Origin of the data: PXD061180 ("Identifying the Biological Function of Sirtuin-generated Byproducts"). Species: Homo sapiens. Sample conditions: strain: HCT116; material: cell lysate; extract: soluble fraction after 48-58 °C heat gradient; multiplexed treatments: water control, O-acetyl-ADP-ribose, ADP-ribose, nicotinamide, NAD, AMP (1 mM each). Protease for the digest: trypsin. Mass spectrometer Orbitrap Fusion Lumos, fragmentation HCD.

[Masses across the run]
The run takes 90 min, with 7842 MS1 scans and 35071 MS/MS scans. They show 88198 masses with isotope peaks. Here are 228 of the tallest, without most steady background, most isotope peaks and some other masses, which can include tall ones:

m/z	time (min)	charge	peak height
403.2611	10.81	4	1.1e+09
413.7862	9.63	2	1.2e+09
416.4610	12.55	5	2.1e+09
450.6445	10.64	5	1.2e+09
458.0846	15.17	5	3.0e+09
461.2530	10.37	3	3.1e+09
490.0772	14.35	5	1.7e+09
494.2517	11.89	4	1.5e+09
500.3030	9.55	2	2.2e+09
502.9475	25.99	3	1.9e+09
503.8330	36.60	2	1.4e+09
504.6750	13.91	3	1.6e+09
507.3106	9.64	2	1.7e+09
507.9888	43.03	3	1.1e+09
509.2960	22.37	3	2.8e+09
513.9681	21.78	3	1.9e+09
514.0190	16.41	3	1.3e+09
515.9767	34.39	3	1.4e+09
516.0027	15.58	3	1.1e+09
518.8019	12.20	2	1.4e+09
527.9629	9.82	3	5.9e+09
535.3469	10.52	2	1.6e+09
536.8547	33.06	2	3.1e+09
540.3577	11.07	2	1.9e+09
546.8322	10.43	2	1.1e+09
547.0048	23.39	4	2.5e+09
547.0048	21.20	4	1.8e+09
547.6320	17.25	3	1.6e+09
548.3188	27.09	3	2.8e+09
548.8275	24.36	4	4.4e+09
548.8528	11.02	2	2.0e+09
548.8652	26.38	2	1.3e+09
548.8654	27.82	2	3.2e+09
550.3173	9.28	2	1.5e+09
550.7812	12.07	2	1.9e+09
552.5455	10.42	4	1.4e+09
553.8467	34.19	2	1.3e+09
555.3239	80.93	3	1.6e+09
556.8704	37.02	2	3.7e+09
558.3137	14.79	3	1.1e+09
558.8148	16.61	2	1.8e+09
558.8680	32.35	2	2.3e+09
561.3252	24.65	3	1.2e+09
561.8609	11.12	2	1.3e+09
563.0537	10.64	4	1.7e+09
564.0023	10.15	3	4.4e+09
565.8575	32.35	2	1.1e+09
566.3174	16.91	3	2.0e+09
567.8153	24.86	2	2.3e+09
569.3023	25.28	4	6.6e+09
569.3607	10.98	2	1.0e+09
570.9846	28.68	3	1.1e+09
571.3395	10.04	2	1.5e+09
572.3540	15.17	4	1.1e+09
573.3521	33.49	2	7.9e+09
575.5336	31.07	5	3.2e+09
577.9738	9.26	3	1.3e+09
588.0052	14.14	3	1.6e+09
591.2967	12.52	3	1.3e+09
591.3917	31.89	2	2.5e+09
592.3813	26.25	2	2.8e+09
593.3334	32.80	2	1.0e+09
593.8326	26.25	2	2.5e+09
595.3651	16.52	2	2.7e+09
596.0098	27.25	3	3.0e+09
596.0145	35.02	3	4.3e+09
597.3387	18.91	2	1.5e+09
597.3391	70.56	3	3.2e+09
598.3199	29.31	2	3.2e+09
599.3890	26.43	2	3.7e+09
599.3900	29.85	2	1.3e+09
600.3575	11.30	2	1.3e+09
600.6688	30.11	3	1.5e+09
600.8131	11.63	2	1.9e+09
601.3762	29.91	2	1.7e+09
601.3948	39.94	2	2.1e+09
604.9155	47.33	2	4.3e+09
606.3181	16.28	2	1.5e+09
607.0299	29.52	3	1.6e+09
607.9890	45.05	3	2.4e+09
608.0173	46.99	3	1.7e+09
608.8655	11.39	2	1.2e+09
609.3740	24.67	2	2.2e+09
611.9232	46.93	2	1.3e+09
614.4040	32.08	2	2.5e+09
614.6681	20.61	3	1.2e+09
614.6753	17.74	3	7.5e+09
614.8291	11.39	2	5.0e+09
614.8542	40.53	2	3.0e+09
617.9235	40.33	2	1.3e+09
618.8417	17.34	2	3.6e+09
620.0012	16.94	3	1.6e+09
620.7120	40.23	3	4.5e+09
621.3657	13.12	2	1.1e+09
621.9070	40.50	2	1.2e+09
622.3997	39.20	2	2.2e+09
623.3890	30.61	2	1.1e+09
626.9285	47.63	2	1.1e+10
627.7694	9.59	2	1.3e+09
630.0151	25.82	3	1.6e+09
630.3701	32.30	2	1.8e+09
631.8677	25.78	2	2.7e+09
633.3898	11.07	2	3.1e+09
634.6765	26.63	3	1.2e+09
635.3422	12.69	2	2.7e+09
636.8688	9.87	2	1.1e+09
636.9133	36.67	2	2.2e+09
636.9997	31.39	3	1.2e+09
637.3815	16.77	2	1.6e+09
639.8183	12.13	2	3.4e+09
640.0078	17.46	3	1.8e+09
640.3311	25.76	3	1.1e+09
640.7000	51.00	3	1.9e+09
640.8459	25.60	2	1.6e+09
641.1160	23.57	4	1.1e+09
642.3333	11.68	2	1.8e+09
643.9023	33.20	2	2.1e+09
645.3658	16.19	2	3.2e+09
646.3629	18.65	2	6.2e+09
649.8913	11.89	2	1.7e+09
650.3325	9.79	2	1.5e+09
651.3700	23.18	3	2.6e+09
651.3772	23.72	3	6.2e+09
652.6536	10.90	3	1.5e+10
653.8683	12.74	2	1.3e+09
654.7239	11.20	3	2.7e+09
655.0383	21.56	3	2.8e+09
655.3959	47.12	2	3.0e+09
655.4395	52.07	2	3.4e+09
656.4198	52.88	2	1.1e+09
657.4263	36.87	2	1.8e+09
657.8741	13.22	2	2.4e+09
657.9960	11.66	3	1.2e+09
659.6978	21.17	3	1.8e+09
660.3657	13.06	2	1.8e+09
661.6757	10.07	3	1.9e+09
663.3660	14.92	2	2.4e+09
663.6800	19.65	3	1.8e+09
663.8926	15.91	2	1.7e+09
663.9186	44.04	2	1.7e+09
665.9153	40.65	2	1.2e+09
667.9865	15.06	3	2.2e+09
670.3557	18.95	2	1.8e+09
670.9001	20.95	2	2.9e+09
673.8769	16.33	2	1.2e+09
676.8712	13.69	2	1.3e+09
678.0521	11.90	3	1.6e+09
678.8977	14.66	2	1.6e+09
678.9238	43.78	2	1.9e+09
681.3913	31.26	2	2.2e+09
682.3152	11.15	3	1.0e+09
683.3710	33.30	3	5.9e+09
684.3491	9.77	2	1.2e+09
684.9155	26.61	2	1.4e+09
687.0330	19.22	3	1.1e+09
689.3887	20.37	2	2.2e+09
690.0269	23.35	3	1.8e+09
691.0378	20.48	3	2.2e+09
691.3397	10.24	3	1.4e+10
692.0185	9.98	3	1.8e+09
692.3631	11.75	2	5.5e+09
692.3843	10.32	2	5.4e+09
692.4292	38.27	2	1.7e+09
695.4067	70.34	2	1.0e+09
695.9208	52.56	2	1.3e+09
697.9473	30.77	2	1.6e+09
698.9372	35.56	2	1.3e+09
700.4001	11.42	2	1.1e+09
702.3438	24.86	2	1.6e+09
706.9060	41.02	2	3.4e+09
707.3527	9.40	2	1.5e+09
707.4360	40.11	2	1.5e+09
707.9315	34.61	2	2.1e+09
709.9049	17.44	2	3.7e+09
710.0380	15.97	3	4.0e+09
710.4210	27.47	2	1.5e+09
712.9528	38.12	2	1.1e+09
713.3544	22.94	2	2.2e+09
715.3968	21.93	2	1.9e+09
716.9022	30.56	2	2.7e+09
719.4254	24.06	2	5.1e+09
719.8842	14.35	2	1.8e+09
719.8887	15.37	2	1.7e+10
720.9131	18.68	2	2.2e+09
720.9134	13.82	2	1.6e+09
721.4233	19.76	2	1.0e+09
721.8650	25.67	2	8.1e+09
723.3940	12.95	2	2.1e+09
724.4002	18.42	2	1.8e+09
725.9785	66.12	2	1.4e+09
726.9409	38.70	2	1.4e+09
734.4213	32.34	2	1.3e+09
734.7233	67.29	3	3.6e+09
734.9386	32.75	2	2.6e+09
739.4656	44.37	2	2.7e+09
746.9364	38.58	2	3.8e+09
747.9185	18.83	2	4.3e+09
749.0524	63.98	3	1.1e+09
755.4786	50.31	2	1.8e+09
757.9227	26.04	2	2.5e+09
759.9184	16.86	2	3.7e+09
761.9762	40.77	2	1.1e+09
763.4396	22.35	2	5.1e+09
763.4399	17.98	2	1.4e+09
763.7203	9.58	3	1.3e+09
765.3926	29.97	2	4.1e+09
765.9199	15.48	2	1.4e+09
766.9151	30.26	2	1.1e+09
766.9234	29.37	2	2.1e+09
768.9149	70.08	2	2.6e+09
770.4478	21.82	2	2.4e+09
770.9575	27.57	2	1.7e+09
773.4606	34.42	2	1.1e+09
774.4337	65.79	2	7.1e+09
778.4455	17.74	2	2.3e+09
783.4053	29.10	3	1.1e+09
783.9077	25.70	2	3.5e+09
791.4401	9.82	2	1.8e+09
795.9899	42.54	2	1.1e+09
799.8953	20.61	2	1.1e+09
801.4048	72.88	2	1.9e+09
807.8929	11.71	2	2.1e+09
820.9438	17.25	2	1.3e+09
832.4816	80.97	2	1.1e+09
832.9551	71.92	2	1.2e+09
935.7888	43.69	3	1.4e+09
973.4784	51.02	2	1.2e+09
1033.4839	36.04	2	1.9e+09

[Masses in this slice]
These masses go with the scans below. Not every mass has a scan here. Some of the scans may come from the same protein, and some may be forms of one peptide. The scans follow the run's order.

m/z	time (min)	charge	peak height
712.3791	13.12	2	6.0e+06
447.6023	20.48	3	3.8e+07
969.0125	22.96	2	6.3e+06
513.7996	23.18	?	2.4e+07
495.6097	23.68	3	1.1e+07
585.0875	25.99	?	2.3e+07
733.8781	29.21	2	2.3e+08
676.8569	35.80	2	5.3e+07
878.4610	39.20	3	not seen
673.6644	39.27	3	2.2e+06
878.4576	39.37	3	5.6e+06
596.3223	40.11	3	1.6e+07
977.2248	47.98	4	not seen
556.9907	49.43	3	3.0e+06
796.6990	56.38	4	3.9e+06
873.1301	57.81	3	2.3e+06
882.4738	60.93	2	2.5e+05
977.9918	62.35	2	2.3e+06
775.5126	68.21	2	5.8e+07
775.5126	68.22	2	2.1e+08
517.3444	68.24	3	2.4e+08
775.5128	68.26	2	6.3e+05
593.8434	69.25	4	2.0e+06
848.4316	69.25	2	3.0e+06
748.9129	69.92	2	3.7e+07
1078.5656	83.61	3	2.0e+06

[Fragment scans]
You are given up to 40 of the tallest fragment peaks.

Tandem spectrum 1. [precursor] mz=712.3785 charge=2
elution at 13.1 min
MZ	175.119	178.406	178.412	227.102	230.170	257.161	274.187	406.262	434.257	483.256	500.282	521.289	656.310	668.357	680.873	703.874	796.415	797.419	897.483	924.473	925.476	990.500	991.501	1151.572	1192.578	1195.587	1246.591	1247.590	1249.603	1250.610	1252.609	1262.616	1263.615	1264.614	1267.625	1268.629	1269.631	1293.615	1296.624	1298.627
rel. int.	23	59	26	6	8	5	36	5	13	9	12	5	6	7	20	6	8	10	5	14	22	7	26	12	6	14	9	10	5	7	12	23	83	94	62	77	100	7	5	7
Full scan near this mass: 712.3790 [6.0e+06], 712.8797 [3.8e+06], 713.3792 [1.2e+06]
Interpreted peaks: y1+ = 175.119, y2-NH3+ = 257.161, y2+ = 274.187, a1+ = 406.262, b1+ = 434.257, y4-NH3+ = 483.256, y4+ = 500.282, b2+ = 521.289, b3+ = 668.357, b4+ = 796.415, b5+ = 924.473, y8+ = 990.500
Peptide: [TMTpro]-ESFQQPEVR
Certainty: 99%

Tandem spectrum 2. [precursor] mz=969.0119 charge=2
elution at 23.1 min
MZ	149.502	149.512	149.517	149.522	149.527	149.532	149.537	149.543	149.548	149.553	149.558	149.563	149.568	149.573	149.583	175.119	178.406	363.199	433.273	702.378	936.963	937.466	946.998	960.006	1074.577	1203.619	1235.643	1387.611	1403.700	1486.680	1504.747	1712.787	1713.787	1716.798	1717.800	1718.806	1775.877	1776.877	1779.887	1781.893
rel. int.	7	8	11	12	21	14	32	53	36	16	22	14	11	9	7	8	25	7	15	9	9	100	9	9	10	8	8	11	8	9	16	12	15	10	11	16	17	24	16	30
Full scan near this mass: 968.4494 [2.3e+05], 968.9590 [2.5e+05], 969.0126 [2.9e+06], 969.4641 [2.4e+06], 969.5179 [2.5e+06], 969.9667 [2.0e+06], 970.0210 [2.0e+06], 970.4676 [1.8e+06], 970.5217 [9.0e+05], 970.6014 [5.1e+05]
Interpreted peaks: y1+ = 175.119, y3+ = 363.199, b1+ = 433.273, y6+ = 702.378, precursor-H2O++ = 960.006, y10+ = 1074.577, y11+ = 1203.619, b9+ = 1235.643, y13+ = 1403.700, y14+ = 1504.747
Peptide: [TMTpro]-QTAEETGLTPLETSR
Certainty: 90%

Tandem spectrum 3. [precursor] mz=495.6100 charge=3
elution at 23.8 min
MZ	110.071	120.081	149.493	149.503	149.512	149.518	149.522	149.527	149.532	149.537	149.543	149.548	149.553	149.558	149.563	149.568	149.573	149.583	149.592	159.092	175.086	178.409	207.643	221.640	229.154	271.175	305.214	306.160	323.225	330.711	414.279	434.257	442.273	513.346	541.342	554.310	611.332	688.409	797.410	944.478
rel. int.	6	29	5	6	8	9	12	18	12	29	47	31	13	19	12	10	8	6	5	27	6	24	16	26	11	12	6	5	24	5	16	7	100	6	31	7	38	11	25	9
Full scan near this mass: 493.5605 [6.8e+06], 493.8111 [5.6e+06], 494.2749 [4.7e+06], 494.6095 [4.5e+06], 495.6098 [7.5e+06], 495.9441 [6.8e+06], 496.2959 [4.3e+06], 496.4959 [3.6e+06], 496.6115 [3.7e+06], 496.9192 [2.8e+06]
Interpreted peaks: immonium H = 110.071, immonium F = 120.081, b2++ = 271.175, whole tag = 305.214, a2+ = 513.346, b2+ = 541.342, b3+ = 688.409, y4+ = 797.410, y5+ = 944.478
Peptide: [TMTpro]-VHFC[Carbamidomethyl]ADK[TMTpro]
Certainty: 55%
Close rivals: [TMTpro]-HVFC[Carbamidomethyl]ADK[TMTpro] (10%)

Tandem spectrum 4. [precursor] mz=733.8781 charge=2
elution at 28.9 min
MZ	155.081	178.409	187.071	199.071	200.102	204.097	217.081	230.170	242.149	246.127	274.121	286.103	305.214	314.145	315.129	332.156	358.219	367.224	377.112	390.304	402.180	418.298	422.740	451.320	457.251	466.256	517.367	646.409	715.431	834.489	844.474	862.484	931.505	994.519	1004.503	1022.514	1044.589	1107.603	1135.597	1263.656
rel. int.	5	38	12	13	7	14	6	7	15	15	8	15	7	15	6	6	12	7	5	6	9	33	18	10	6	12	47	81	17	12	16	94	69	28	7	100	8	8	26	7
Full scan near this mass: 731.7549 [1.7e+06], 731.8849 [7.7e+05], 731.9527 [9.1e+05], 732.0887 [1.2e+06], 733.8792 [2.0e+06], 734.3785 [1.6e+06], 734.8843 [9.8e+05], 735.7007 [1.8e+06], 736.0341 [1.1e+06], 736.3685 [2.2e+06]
Interpreted peaks: y2-NH3+ = 187.071, int(ES-H2O) = 199.071, int(QA) = 200.102, y2+ = 204.097, int(ES) = 217.081, int(LQ) = 242.149, int(C[Carbamidomethyl]L-CO) = 246.127, int(C[Carbamidomethyl]L) = 274.121, whole tag = 305.214, y3-H2O+ = 314.145, y3-NH3+ = 315.129, y3+ = 332.156, int(SEC[Carbamidomethyl]) = 377.112, a1+ = 390.304, int(C[Carbamidomethyl]LQ) = 402.180, b1+ = 418.298, b2+ = 517.367, b3+ = 646.409, b4-H2O+ = 715.431, a5+ = 834.489, b5-H2O+ = 844.474, b5+ = 862.484, a6+ = 994.519, b6-H2O+ = 1004.503, b6+ = 1022.514, a7+ = 1107.603, b7+ = 1135.597, b8+ = 1263.656
Peptide: [TMTpro]-LVESEC[Carbamidomethyl]LQAN
Certainty: 99%

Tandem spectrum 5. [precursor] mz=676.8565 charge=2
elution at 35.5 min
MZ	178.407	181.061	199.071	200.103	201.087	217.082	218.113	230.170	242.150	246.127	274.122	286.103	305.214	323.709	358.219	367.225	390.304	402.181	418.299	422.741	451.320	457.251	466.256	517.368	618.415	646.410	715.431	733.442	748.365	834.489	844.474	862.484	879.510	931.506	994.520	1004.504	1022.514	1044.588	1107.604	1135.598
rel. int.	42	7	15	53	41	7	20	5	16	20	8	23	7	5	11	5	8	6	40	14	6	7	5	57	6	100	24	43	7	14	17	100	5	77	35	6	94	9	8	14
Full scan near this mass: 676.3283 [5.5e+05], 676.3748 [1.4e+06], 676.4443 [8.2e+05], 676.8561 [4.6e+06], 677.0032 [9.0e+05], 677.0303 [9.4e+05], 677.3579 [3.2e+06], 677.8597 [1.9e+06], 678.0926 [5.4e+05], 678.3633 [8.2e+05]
Relative to scan 4, this peptide measures about 114.04 Da lighter. Recurring here: scan 4's b1+, b2+, b3+, b5+, b6+ and b7+. Moved by the same mass: that scan's y3+ to 218.113 (y2+ here).
Interpreted peaks: int(ES-H2O) = 199.071, y2-H2O+ = 200.103, y2-NH3+ = 201.087, int(ES) = 217.082, y2+ = 218.113, int(LQ) = 242.150, int(C[Carbamidomethyl]L-CO) = 246.127, int(C[Carbamidomethyl]L) = 274.122, whole tag = 305.214, a1+ = 390.304, int(C[Carbamidomethyl]LQ) = 402.181, b1+ = 418.299, b2+ = 517.368, a3+ = 618.415, b3+ = 646.410, b4-H2O+ = 715.431, b4+ = 733.442, a5+ = 834.489, b5-H2O+ = 844.474, b5+ = 862.484, a6+ = 994.520, b6-H2O+ = 1004.504, b6+ = 1022.514, a7+ = 1107.604, b7+ = 1135.598
Peptide: [TMTpro]-LVESEC[Carbamidomethyl]LQA
Certainty: 99%

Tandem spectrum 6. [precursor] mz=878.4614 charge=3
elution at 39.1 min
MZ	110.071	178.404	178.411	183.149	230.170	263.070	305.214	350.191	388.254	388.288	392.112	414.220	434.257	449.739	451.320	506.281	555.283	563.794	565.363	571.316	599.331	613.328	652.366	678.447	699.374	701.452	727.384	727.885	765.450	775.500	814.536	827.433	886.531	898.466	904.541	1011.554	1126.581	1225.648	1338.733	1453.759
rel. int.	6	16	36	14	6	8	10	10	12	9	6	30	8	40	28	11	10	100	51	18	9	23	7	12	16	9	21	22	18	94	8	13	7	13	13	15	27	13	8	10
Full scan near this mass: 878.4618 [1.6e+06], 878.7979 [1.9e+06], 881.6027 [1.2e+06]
Interpreted peaks: immonium H = 110.071, int(DM[Oxidation]) = 263.070, whole tag = 305.214, b3++ = 350.191, y4++ = 388.254, int(DM[Oxidation]E) = 392.112, b4++ = 414.220, b1+ = 434.257, b5++ = 449.739, y1+ = 451.320, b6++ = 506.281, b7-NH3++ = 555.283, b7++ = 563.794, y2+ = 565.363, b2+ = 571.316, b8++ = 613.328, y3+ = 678.447, b3+ = 699.374, b10++ = 727.384, b10++ 13C = 727.885, y4+ = 775.500, b4+ = 827.433, y5-H2O+ = 886.531, b5+ = 898.466, y5+ = 904.541, b6+ = 1011.554, b7+ = 1126.581, b8+ = 1225.648, b9+ = 1338.733, b10+ = 1453.759
Peptide: [TMTpro]-EHQQALDVLDM[Oxidation]EEPINK[TMTpro]
Certainty: 99%

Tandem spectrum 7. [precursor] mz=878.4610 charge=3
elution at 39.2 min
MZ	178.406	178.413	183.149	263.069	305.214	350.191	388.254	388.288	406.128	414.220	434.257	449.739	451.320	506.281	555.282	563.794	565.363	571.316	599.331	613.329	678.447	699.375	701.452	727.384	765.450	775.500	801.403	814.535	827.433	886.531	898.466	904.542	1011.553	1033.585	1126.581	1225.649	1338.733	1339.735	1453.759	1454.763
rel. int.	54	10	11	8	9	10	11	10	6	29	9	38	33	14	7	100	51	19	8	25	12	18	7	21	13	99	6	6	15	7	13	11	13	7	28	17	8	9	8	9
Same precursor as scan 6 and at about the same time. The peaks in common include that scan's b10+, b10++, y1+, y2+, y3+, y4+, y4++ and y5+.
Interpreted peaks: int(DM[Oxidation]) = 263.069, whole tag = 305.214, b3++ = 350.191, y4++ = 388.254, int(M[Oxidation]EE) = 406.128, b4++ = 414.220, b1+ = 434.257, b5++ = 449.739, y1+ = 451.320, b6++ = 506.281, b7-NH3++ = 555.282, b7++ = 563.794, y2+ = 565.363, b2+ = 571.316, b8++ = 613.329, y3+ = 678.447, b3+ = 699.375, b10++ = 727.384, y4+ = 775.500, b4+ = 827.433, y5-H2O+ = 886.531, b5+ = 898.466, y5+ = 904.542, b6+ = 1011.553, y6+ = 1033.585, b7+ = 1126.581, b8+ = 1225.649, b9+ = 1338.733, b9+ 13C = 1339.735, b10+ = 1453.759, b10+ 13C = 1454.763
Peptide: [TMTpro]-EHQQALDVLDM[Oxidation]EEPINK[TMTpro]
Certainty: 99%

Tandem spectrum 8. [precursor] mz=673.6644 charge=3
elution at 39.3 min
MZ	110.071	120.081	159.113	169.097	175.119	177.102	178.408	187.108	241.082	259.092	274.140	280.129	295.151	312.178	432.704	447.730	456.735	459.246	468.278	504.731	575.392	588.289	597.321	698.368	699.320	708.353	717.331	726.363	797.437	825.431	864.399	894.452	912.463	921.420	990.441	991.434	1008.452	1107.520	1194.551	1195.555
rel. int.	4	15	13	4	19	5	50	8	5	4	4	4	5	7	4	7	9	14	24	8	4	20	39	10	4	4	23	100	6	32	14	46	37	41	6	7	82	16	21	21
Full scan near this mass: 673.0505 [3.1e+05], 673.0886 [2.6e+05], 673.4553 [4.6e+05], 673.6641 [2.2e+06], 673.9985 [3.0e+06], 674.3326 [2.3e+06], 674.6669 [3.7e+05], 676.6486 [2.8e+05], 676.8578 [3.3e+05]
Interpreted peaks: immonium H = 110.071, immonium F = 120.081, int(VS-CO) = 159.113, int(VS-H2O) = 169.097, y1+ = 175.119, int(VS) = 187.108, int(EE-H2O) = 241.082, int(EE) = 259.092, int(SVS) = 274.140, y2-NH3+ = 295.151, y2+ = 312.178, y6++ = 432.704, y3+ = 459.246, b1+ = 468.278, y8++ = 504.731, y4+ = 588.289, b2+ = 597.321, a3+ = 698.368, y5-H2O+ = 699.320, b3-H2O+ = 708.353, y5+ = 717.331, b3+ = 726.363, a4+ = 797.437, b4+ = 825.431, y6+ = 864.399, b5-H2O+ = 894.452, b5+ = 912.463, y7+ = 921.420, y8-H2O+ = 990.441, y8-NH3+ = 991.434, y8+ = 1008.452, y9+ = 1107.520, y10+ = 1194.551, y10+ 13C = 1195.555
Peptide: [TMTpro]-YEEVSVSGFEEFHR
Certainty: 99%

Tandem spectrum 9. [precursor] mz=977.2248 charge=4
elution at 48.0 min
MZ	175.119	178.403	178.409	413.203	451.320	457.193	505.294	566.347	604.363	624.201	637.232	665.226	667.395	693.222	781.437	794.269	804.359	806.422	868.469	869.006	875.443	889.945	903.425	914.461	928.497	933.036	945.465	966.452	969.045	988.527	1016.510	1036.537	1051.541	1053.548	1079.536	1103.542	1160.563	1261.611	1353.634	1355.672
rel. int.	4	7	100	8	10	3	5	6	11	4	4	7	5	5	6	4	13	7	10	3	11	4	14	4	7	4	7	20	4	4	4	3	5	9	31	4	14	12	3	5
Interpreted peaks: int(PSLD) = 413.203, y1+ = 451.320, int(PTEE) = 457.193, b2+ = 505.294, y2+ = 566.347, b3+ = 604.363, y3+ = 667.395, y4+ = 781.437, b5+ = 806.422, y5+ = 868.469, b6+ = 966.452, a7+ = 1051.541, y7+ = 1053.548, b7+ = 1079.536, y10+ = 1355.672
Peptide: [TMTpro]-EAVSDC[Carbamidomethyl]IPSLDSSQSTPTEELSSQGQSNTDK[TMTpro]
Certainty: 90%

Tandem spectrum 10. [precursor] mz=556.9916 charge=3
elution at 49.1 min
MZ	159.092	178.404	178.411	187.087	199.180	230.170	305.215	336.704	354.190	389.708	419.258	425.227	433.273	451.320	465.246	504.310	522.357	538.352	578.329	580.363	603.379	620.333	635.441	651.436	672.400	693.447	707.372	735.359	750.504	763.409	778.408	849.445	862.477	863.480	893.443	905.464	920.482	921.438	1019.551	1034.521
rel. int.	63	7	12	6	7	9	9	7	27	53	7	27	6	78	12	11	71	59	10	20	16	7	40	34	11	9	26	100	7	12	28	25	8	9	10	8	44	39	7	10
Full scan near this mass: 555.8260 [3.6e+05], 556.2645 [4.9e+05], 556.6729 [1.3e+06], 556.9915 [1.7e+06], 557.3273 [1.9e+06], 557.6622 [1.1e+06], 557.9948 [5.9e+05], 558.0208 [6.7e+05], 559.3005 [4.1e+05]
Interpreted peaks: immonium W = 159.092, whole tag = 305.215, b1+ = 419.258, y1+ = 451.320, y2+ = 522.357, b3+ = 620.333, y3+ = 635.441, b4+ = 735.359, a5+ = 893.443, b5+ = 921.438, b6+ = 1034.521
Peptide: [TMTpro]-NNSDWLLAK[TMTpro]
Certainty: 99%

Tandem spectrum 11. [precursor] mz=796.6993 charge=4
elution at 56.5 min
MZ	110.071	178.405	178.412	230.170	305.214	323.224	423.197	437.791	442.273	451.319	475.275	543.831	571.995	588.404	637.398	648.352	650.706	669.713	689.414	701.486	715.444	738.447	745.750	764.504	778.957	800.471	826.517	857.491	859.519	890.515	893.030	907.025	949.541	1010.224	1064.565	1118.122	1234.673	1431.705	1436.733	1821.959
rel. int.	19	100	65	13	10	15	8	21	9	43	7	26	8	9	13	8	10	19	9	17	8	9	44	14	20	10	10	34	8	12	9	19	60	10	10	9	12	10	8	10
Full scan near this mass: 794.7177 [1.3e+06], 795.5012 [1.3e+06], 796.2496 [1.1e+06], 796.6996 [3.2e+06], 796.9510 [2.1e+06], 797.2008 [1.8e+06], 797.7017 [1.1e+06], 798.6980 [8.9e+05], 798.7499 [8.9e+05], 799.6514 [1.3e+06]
Interpreted peaks: immonium H = 110.071, whole tag = 305.214, int(HGLD) = 423.197, b2++ = 437.791, b1+ = 442.273, y1+ = 451.319, y5++ = 475.275, b4++ = 543.831, b10+++ = 571.995, y2+ = 637.398, b12+++ = 650.706, b13+++ = 669.713, y3+ = 738.447, b15+++ = 745.750, b9++ = 800.471, b10++ = 857.491, b11++ = 907.025, y5+ = 949.541, y6+ = 1064.565, b15++ = 1118.122, y8+ = 1234.673
Peptide: [TMTpro]-HK[TMTpro]PDLGTLENVHGLDPNTWK[TMTpro]
Certainty: 99%

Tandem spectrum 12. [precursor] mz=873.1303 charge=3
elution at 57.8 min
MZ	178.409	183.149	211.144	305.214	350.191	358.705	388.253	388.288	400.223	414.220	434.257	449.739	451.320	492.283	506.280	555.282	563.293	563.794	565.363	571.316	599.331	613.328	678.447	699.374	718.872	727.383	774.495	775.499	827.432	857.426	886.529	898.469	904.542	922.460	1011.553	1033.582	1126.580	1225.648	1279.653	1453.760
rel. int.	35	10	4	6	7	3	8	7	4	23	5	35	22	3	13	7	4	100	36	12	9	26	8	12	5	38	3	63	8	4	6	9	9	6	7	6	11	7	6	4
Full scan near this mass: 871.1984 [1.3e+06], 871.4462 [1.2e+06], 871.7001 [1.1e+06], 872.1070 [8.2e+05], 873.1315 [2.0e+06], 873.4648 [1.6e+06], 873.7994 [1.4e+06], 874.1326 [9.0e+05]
Compared with scan 7, this peptide measures about 15.99 Da lighter. Recurring here: that scan's b10++, y1+, y2+, y3+, y4+, y4++, y5+ and y6+.
Interpreted peaks: int(PI-CO) = 183.149, int(PI) = 211.144, whole tag = 305.214, b3++ = 350.191, y4++ = 388.253, b4++ = 414.220, b1+ = 434.257, b5++ = 449.739, y1+ = 451.320, b6++ = 506.280, b7-NH3++ = 555.282, b7++ = 563.794, y2+ = 565.363, b2+ = 571.316, b8++ = 613.328, y3+ = 678.447, b3+ = 699.374, b10-NH3++ = 718.872, b10++ = 727.383, y4+ = 775.499, b4+ = 827.432, b12++ = 857.426, y5-H2O+ = 886.529, b5+ = 898.469, y5+ = 904.542, b6+ = 1011.553, y6+ = 1033.582, b7+ = 1126.580, b8+ = 1225.648, y8+ = 1279.653, b10+ = 1453.760
Peptide: [TMTpro]-EHQQALDVLDMEEPINK[TMTpro]
Certainty: 99%

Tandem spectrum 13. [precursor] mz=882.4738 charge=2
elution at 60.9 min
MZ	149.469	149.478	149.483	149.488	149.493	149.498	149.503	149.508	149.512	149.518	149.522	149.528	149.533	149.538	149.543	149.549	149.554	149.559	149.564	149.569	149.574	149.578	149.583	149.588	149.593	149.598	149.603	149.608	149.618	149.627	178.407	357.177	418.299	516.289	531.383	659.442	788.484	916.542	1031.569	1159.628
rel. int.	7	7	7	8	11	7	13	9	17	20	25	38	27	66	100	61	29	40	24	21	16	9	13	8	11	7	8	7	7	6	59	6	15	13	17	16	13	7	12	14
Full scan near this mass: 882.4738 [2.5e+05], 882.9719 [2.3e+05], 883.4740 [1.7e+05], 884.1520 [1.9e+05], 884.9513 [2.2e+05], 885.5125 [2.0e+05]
Interpreted peaks: b1+ = 418.299, b2+ = 531.383, b3+ = 659.442, b4+ = 788.484, b5+ = 916.542, b6+ = 1031.569, b8+ = 1159.628
Peptide: [TMTpro]-IIQEQDAGLDALSS
Certainty: 85%

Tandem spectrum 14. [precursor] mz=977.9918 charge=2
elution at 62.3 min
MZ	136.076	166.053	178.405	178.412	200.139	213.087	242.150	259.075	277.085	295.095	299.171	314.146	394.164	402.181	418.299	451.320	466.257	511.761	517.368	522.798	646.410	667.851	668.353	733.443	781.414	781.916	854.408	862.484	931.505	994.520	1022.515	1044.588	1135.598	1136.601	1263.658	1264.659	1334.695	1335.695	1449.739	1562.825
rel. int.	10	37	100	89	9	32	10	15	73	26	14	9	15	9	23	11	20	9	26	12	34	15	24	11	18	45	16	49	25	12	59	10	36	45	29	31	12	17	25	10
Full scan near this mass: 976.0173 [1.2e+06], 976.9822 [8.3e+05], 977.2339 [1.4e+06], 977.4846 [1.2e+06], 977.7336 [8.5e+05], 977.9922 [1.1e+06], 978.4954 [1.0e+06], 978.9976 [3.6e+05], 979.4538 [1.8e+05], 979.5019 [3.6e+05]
Against scan 4, the neutral mass is about 488.23 Da heavier. The peaks in common include scan 4's b1+, b2+, b3+, b5+, b6+, b7+ and b8+.
Interpreted peaks: y1+ = 166.053, y2-H2O+ = 277.085, y2+ = 295.095, int(ANL) = 299.171, int(QAN) = 314.146, y3+ = 394.164, int(C[Carbamidomethyl]LQ) = 402.181, b1+ = 418.299, b2+ = 517.368, b3+ = 646.410, b4+ = 733.443, b5+ = 862.484, a6+ = 994.520, b6+ = 1022.515, b7+ = 1135.598, b7+ 13C = 1136.601, b8+ = 1263.658, b8+ 13C = 1264.659, b9+ = 1334.695, b9+ 13C = 1335.695
Peptide: [TMTpro]-LVESEC[Carbamidomethyl]LQANLVEM[Oxidation]
Certainty: 99%

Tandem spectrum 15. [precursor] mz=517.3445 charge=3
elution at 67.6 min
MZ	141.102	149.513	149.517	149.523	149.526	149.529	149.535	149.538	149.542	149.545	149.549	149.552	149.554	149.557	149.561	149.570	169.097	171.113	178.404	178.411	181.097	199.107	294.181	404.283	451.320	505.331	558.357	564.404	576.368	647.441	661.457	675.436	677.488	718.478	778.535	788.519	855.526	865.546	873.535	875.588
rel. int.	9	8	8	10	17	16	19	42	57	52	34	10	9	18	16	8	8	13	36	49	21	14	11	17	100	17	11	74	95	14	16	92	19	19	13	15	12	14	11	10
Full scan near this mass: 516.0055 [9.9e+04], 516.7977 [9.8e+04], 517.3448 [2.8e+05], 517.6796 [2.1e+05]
Interpreted peaks: int(AV) = 171.113, int(PT-H2O) = 181.097, int(PT) = 199.107, b1+ = 404.283, y1+ = 451.320, b2+ = 505.331, b3-H2O+ = 558.357, y2+ = 564.404, b3+ = 576.368, a4+ = 647.441, b4+ = 675.436, y3+ = 677.488, y4+ = 778.535, b6-H2O+ = 855.526, b6+ = 873.535, y5+ = 875.588
Peptide: [TMTpro]-VTAVPTLLK[TMTpro]
Certainty: 99%

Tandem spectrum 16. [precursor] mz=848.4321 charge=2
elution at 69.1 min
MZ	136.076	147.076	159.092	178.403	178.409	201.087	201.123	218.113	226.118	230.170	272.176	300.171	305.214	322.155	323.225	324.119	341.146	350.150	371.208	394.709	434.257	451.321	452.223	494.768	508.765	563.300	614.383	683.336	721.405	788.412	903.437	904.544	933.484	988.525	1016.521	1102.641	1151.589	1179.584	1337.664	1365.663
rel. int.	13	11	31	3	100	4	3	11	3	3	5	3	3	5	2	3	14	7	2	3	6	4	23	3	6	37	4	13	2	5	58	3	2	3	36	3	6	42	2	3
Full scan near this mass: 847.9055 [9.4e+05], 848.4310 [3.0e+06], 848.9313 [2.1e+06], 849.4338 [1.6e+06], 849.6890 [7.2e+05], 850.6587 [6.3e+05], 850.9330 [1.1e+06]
Interpreted peaks: immonium Y = 136.076, y1+ = 147.076, immonium W = 159.092, y2-NH3+ = 201.087, y2+ = 218.113, int(PQ) = 226.118, int(WL-CO) = 272.176, int(WL) = 300.171, whole tag = 305.214, int(YW-CO) = 322.155, int(PQD) = 341.146, int(YW) = 350.150, int(WLA) = 371.208, b1+ = 434.257, b2+ = 563.300, b4+ = 788.412, b5+ = 903.437, a6+ = 988.525, b6+ = 1016.521, a7+ = 1151.589, b7+ = 1179.584, a8+ = 1337.664, b8+ = 1365.663
Peptide: [TMTpro]-EEPQDIYWLAQ
Certainty: 99%

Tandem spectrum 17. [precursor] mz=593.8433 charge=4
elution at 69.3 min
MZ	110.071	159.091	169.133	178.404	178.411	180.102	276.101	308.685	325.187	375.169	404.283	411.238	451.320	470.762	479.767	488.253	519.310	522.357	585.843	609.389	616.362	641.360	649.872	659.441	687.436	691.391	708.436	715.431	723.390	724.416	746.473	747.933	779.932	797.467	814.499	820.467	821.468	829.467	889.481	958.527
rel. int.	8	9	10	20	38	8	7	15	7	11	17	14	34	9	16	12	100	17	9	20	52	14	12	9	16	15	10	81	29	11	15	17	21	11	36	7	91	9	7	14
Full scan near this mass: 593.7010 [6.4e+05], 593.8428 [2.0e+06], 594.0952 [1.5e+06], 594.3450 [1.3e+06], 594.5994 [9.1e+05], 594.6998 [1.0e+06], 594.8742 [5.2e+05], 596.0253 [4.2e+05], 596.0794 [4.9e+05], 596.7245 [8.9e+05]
Interpreted peaks: immonium H = 110.071, int(M[Oxidation]Q) = 276.101, int(M[Oxidation]QV) = 375.169, b1+ = 404.283, y5++ = 411.238, y1+ = 451.320, y6-H2O++ = 470.762, y6++ = 479.767, int(VIM[Oxidation]Q) = 488.253, b2+ = 519.310, y8++ = 585.843, y3+ = 609.389, b3+ = 616.362, y9-NH3++ = 641.360, y9++ = 649.872, a4+ = 687.436, y10-CH4SO++ = 691.391, b4+ = 715.431, y10++ = 723.390, y4+ = 724.416, y11-CH4SO++ = 747.933, y11++ = 779.932, y12-CH4SO++ = 797.467, b5+ = 814.499, y12-H2O++ = 820.467, y5+ = 821.468, y12++ = 829.467, y6+ = 958.527
Peptide: [TMTpro]-VDPVVIM[Oxidation]QVIHPDGTK[TMTpro]
Certainty: 99%

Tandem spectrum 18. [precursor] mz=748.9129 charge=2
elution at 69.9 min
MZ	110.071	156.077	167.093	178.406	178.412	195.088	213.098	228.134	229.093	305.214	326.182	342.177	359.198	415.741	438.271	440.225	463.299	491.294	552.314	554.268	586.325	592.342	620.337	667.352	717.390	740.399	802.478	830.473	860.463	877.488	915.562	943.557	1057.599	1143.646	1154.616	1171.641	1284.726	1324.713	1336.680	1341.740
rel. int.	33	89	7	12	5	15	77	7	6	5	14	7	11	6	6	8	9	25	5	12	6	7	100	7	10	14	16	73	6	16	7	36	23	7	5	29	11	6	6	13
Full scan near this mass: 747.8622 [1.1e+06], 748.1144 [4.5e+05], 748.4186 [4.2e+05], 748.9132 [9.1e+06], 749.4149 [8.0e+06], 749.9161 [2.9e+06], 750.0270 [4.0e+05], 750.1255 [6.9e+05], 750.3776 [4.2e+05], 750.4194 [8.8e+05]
Interpreted peaks: immonium H = 110.071, y1+ = 156.077, y2-H2O+ = 195.088, y2+ = 213.098, int(LN) = 228.134, int(NN) = 229.093, whole tag = 305.214, y3+ = 326.182, int(LNN) = 342.177, int(PLLN) = 438.271, y4+ = 440.225, a1+ = 463.299, b1+ = 491.294, int(PLLNN) = 552.314, y5+ = 554.268, a2+ = 592.342, b2+ = 620.337, y6+ = 667.352, b3+ = 717.390, precursor-NH3++ = 740.399, a4+ = 802.478, b4+ = 830.473, y8-NH3+ = 860.463, y8+ = 877.488, a5+ = 915.562, b5+ = 943.557, b6+ = 1057.599, a7+ = 1143.646, b7-NH3+ = 1154.616, b7+ = 1171.641, b8+ = 1284.726, b9-NH3+ = 1324.713, b9+ = 1341.740
Peptide: [TMTpro]-WEPLLNNLGH
Certainty: 99%

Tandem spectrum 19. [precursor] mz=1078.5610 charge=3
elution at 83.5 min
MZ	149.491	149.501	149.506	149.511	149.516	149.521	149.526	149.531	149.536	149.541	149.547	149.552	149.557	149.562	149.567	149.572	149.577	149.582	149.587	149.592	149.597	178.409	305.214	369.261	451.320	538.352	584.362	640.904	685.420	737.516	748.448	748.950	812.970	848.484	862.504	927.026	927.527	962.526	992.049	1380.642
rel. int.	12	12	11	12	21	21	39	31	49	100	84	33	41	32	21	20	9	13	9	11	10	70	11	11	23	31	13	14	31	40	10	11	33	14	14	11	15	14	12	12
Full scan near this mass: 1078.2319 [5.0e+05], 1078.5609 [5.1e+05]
Interpreted peaks: whole tag = 305.214, b1++ = 369.261, y1+ = 451.320, y2+ = 538.352, b4++ = 584.362, b5++ = 640.904, y3+ = 685.420, b1+ = 737.516, b7++ = 748.448, b7++ 13C = 748.950, b8++ = 812.970, y4+ = 848.484, b9++ = 862.504, b10++ = 927.026, b10++ 13C = 927.527, y5+ = 962.526, y8+ = 1380.642
Peptide: [TMTpro]-K[TMTpro]PWFLTNEVEEC[Carbamidomethyl]ENYFSK[TMTpro] as its M+1 isotope
Certainty: 35%

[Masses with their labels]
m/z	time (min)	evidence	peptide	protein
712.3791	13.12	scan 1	[TMTpro]-ESFQQPEVR	NUDT12
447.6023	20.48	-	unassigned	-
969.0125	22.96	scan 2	[TMTpro]-QTAEETGLTPLETSR	CDC16
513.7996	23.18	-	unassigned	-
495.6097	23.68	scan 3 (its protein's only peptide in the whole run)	[TMTpro]-VHFC[Carbamidomethyl]ADK[TMTpro] (uncertain)	LRP12, if the peptide is right (rests on one peptide)
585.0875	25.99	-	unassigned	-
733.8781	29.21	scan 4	[TMTpro]-LVESEC[Carbamidomethyl]LQAN	TXNDC17
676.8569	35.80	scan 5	[TMTpro]-LVESEC[Carbamidomethyl]LQA	TXNDC17
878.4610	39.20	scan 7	[TMTpro]-EHQQALDVLDM[Oxidation]EEPINK[TMTpro]	CDC16
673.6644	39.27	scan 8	[TMTpro]-YEEVSVSGFEEFHR	TXNDC17
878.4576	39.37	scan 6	[TMTpro]-EHQQALDVLDM[Oxidation]EEPINK[TMTpro]	CDC16
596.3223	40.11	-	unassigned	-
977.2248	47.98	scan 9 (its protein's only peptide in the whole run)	[TMTpro]-EAVSDC[Carbamidomethyl]IPSLDSSQSTPTEELSSQGQSNTDK[TMTpro]	LCORL (rests on one peptide)
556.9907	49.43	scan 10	[TMTpro]-NNSDWLLAK[TMTpro]	NUDT12
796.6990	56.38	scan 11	[TMTpro]-HK[TMTpro]PDLGTLENVHGLDPNTWK[TMTpro]	PITPNB
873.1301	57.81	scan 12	[TMTpro]-EHQQALDVLDMEEPINK[TMTpro]	CDC16
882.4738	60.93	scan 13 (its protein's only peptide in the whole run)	[TMTpro]-IIQEQDAGLDALSS	STX8 (rests on one peptide)
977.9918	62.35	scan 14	[TMTpro]-LVESEC[Carbamidomethyl]LQANLVEM[Oxidation]	TXNDC17
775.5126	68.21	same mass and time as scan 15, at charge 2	[TMTpro]-VTAVPTLLK[TMTpro]	TXNDC17
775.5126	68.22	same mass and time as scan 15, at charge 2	[TMTpro]-VTAVPTLLK[TMTpro]	TXNDC17
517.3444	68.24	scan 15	[TMTpro]-VTAVPTLLK[TMTpro]	TXNDC17
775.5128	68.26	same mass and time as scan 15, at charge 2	[TMTpro]-VTAVPTLLK[TMTpro]	TXNDC17
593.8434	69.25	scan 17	[TMTpro]-VDPVVIM[Oxidation]QVIHPDGTK[TMTpro]	NUDT12
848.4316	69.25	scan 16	[TMTpro]-EEPQDIYWLAQ	CDC16
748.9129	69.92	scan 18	[TMTpro]-WEPLLNNLGH	CDC16
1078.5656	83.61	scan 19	[TMTpro]-K[TMTpro]PWFLTNEVEEC[Carbamidomethyl]ENYFSK[TMTpro] as its M+1 isotope (only a guess)	NUDT12, if the peptide is right

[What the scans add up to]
- Scans 1, 10 and 17: 3 peptides of NAD-capped RNA hydrolase NUDT12 (NUDT12, Q9BQG2). These scans cover residues 134-142, 167-175 and 321-336 of its 462 residues. Scan 19 may belong here too.
- Scans 2, 6, 7, 12, 16 and 18: 4 peptides of Cell division cycle protein 16 homolog (CDC16, Q13042). These scans cover residues 35-45, 85-101, 444-453 and 573-587 of its 620 residues.
- Scans 4, 5, 8, 14 and 15: 5 peptides of Thioredoxin domain-containing protein 17 (TXNDC17, Q9BRA2). These scans cover residues 4-17, 90-98 and 105-118 of its 123 residues.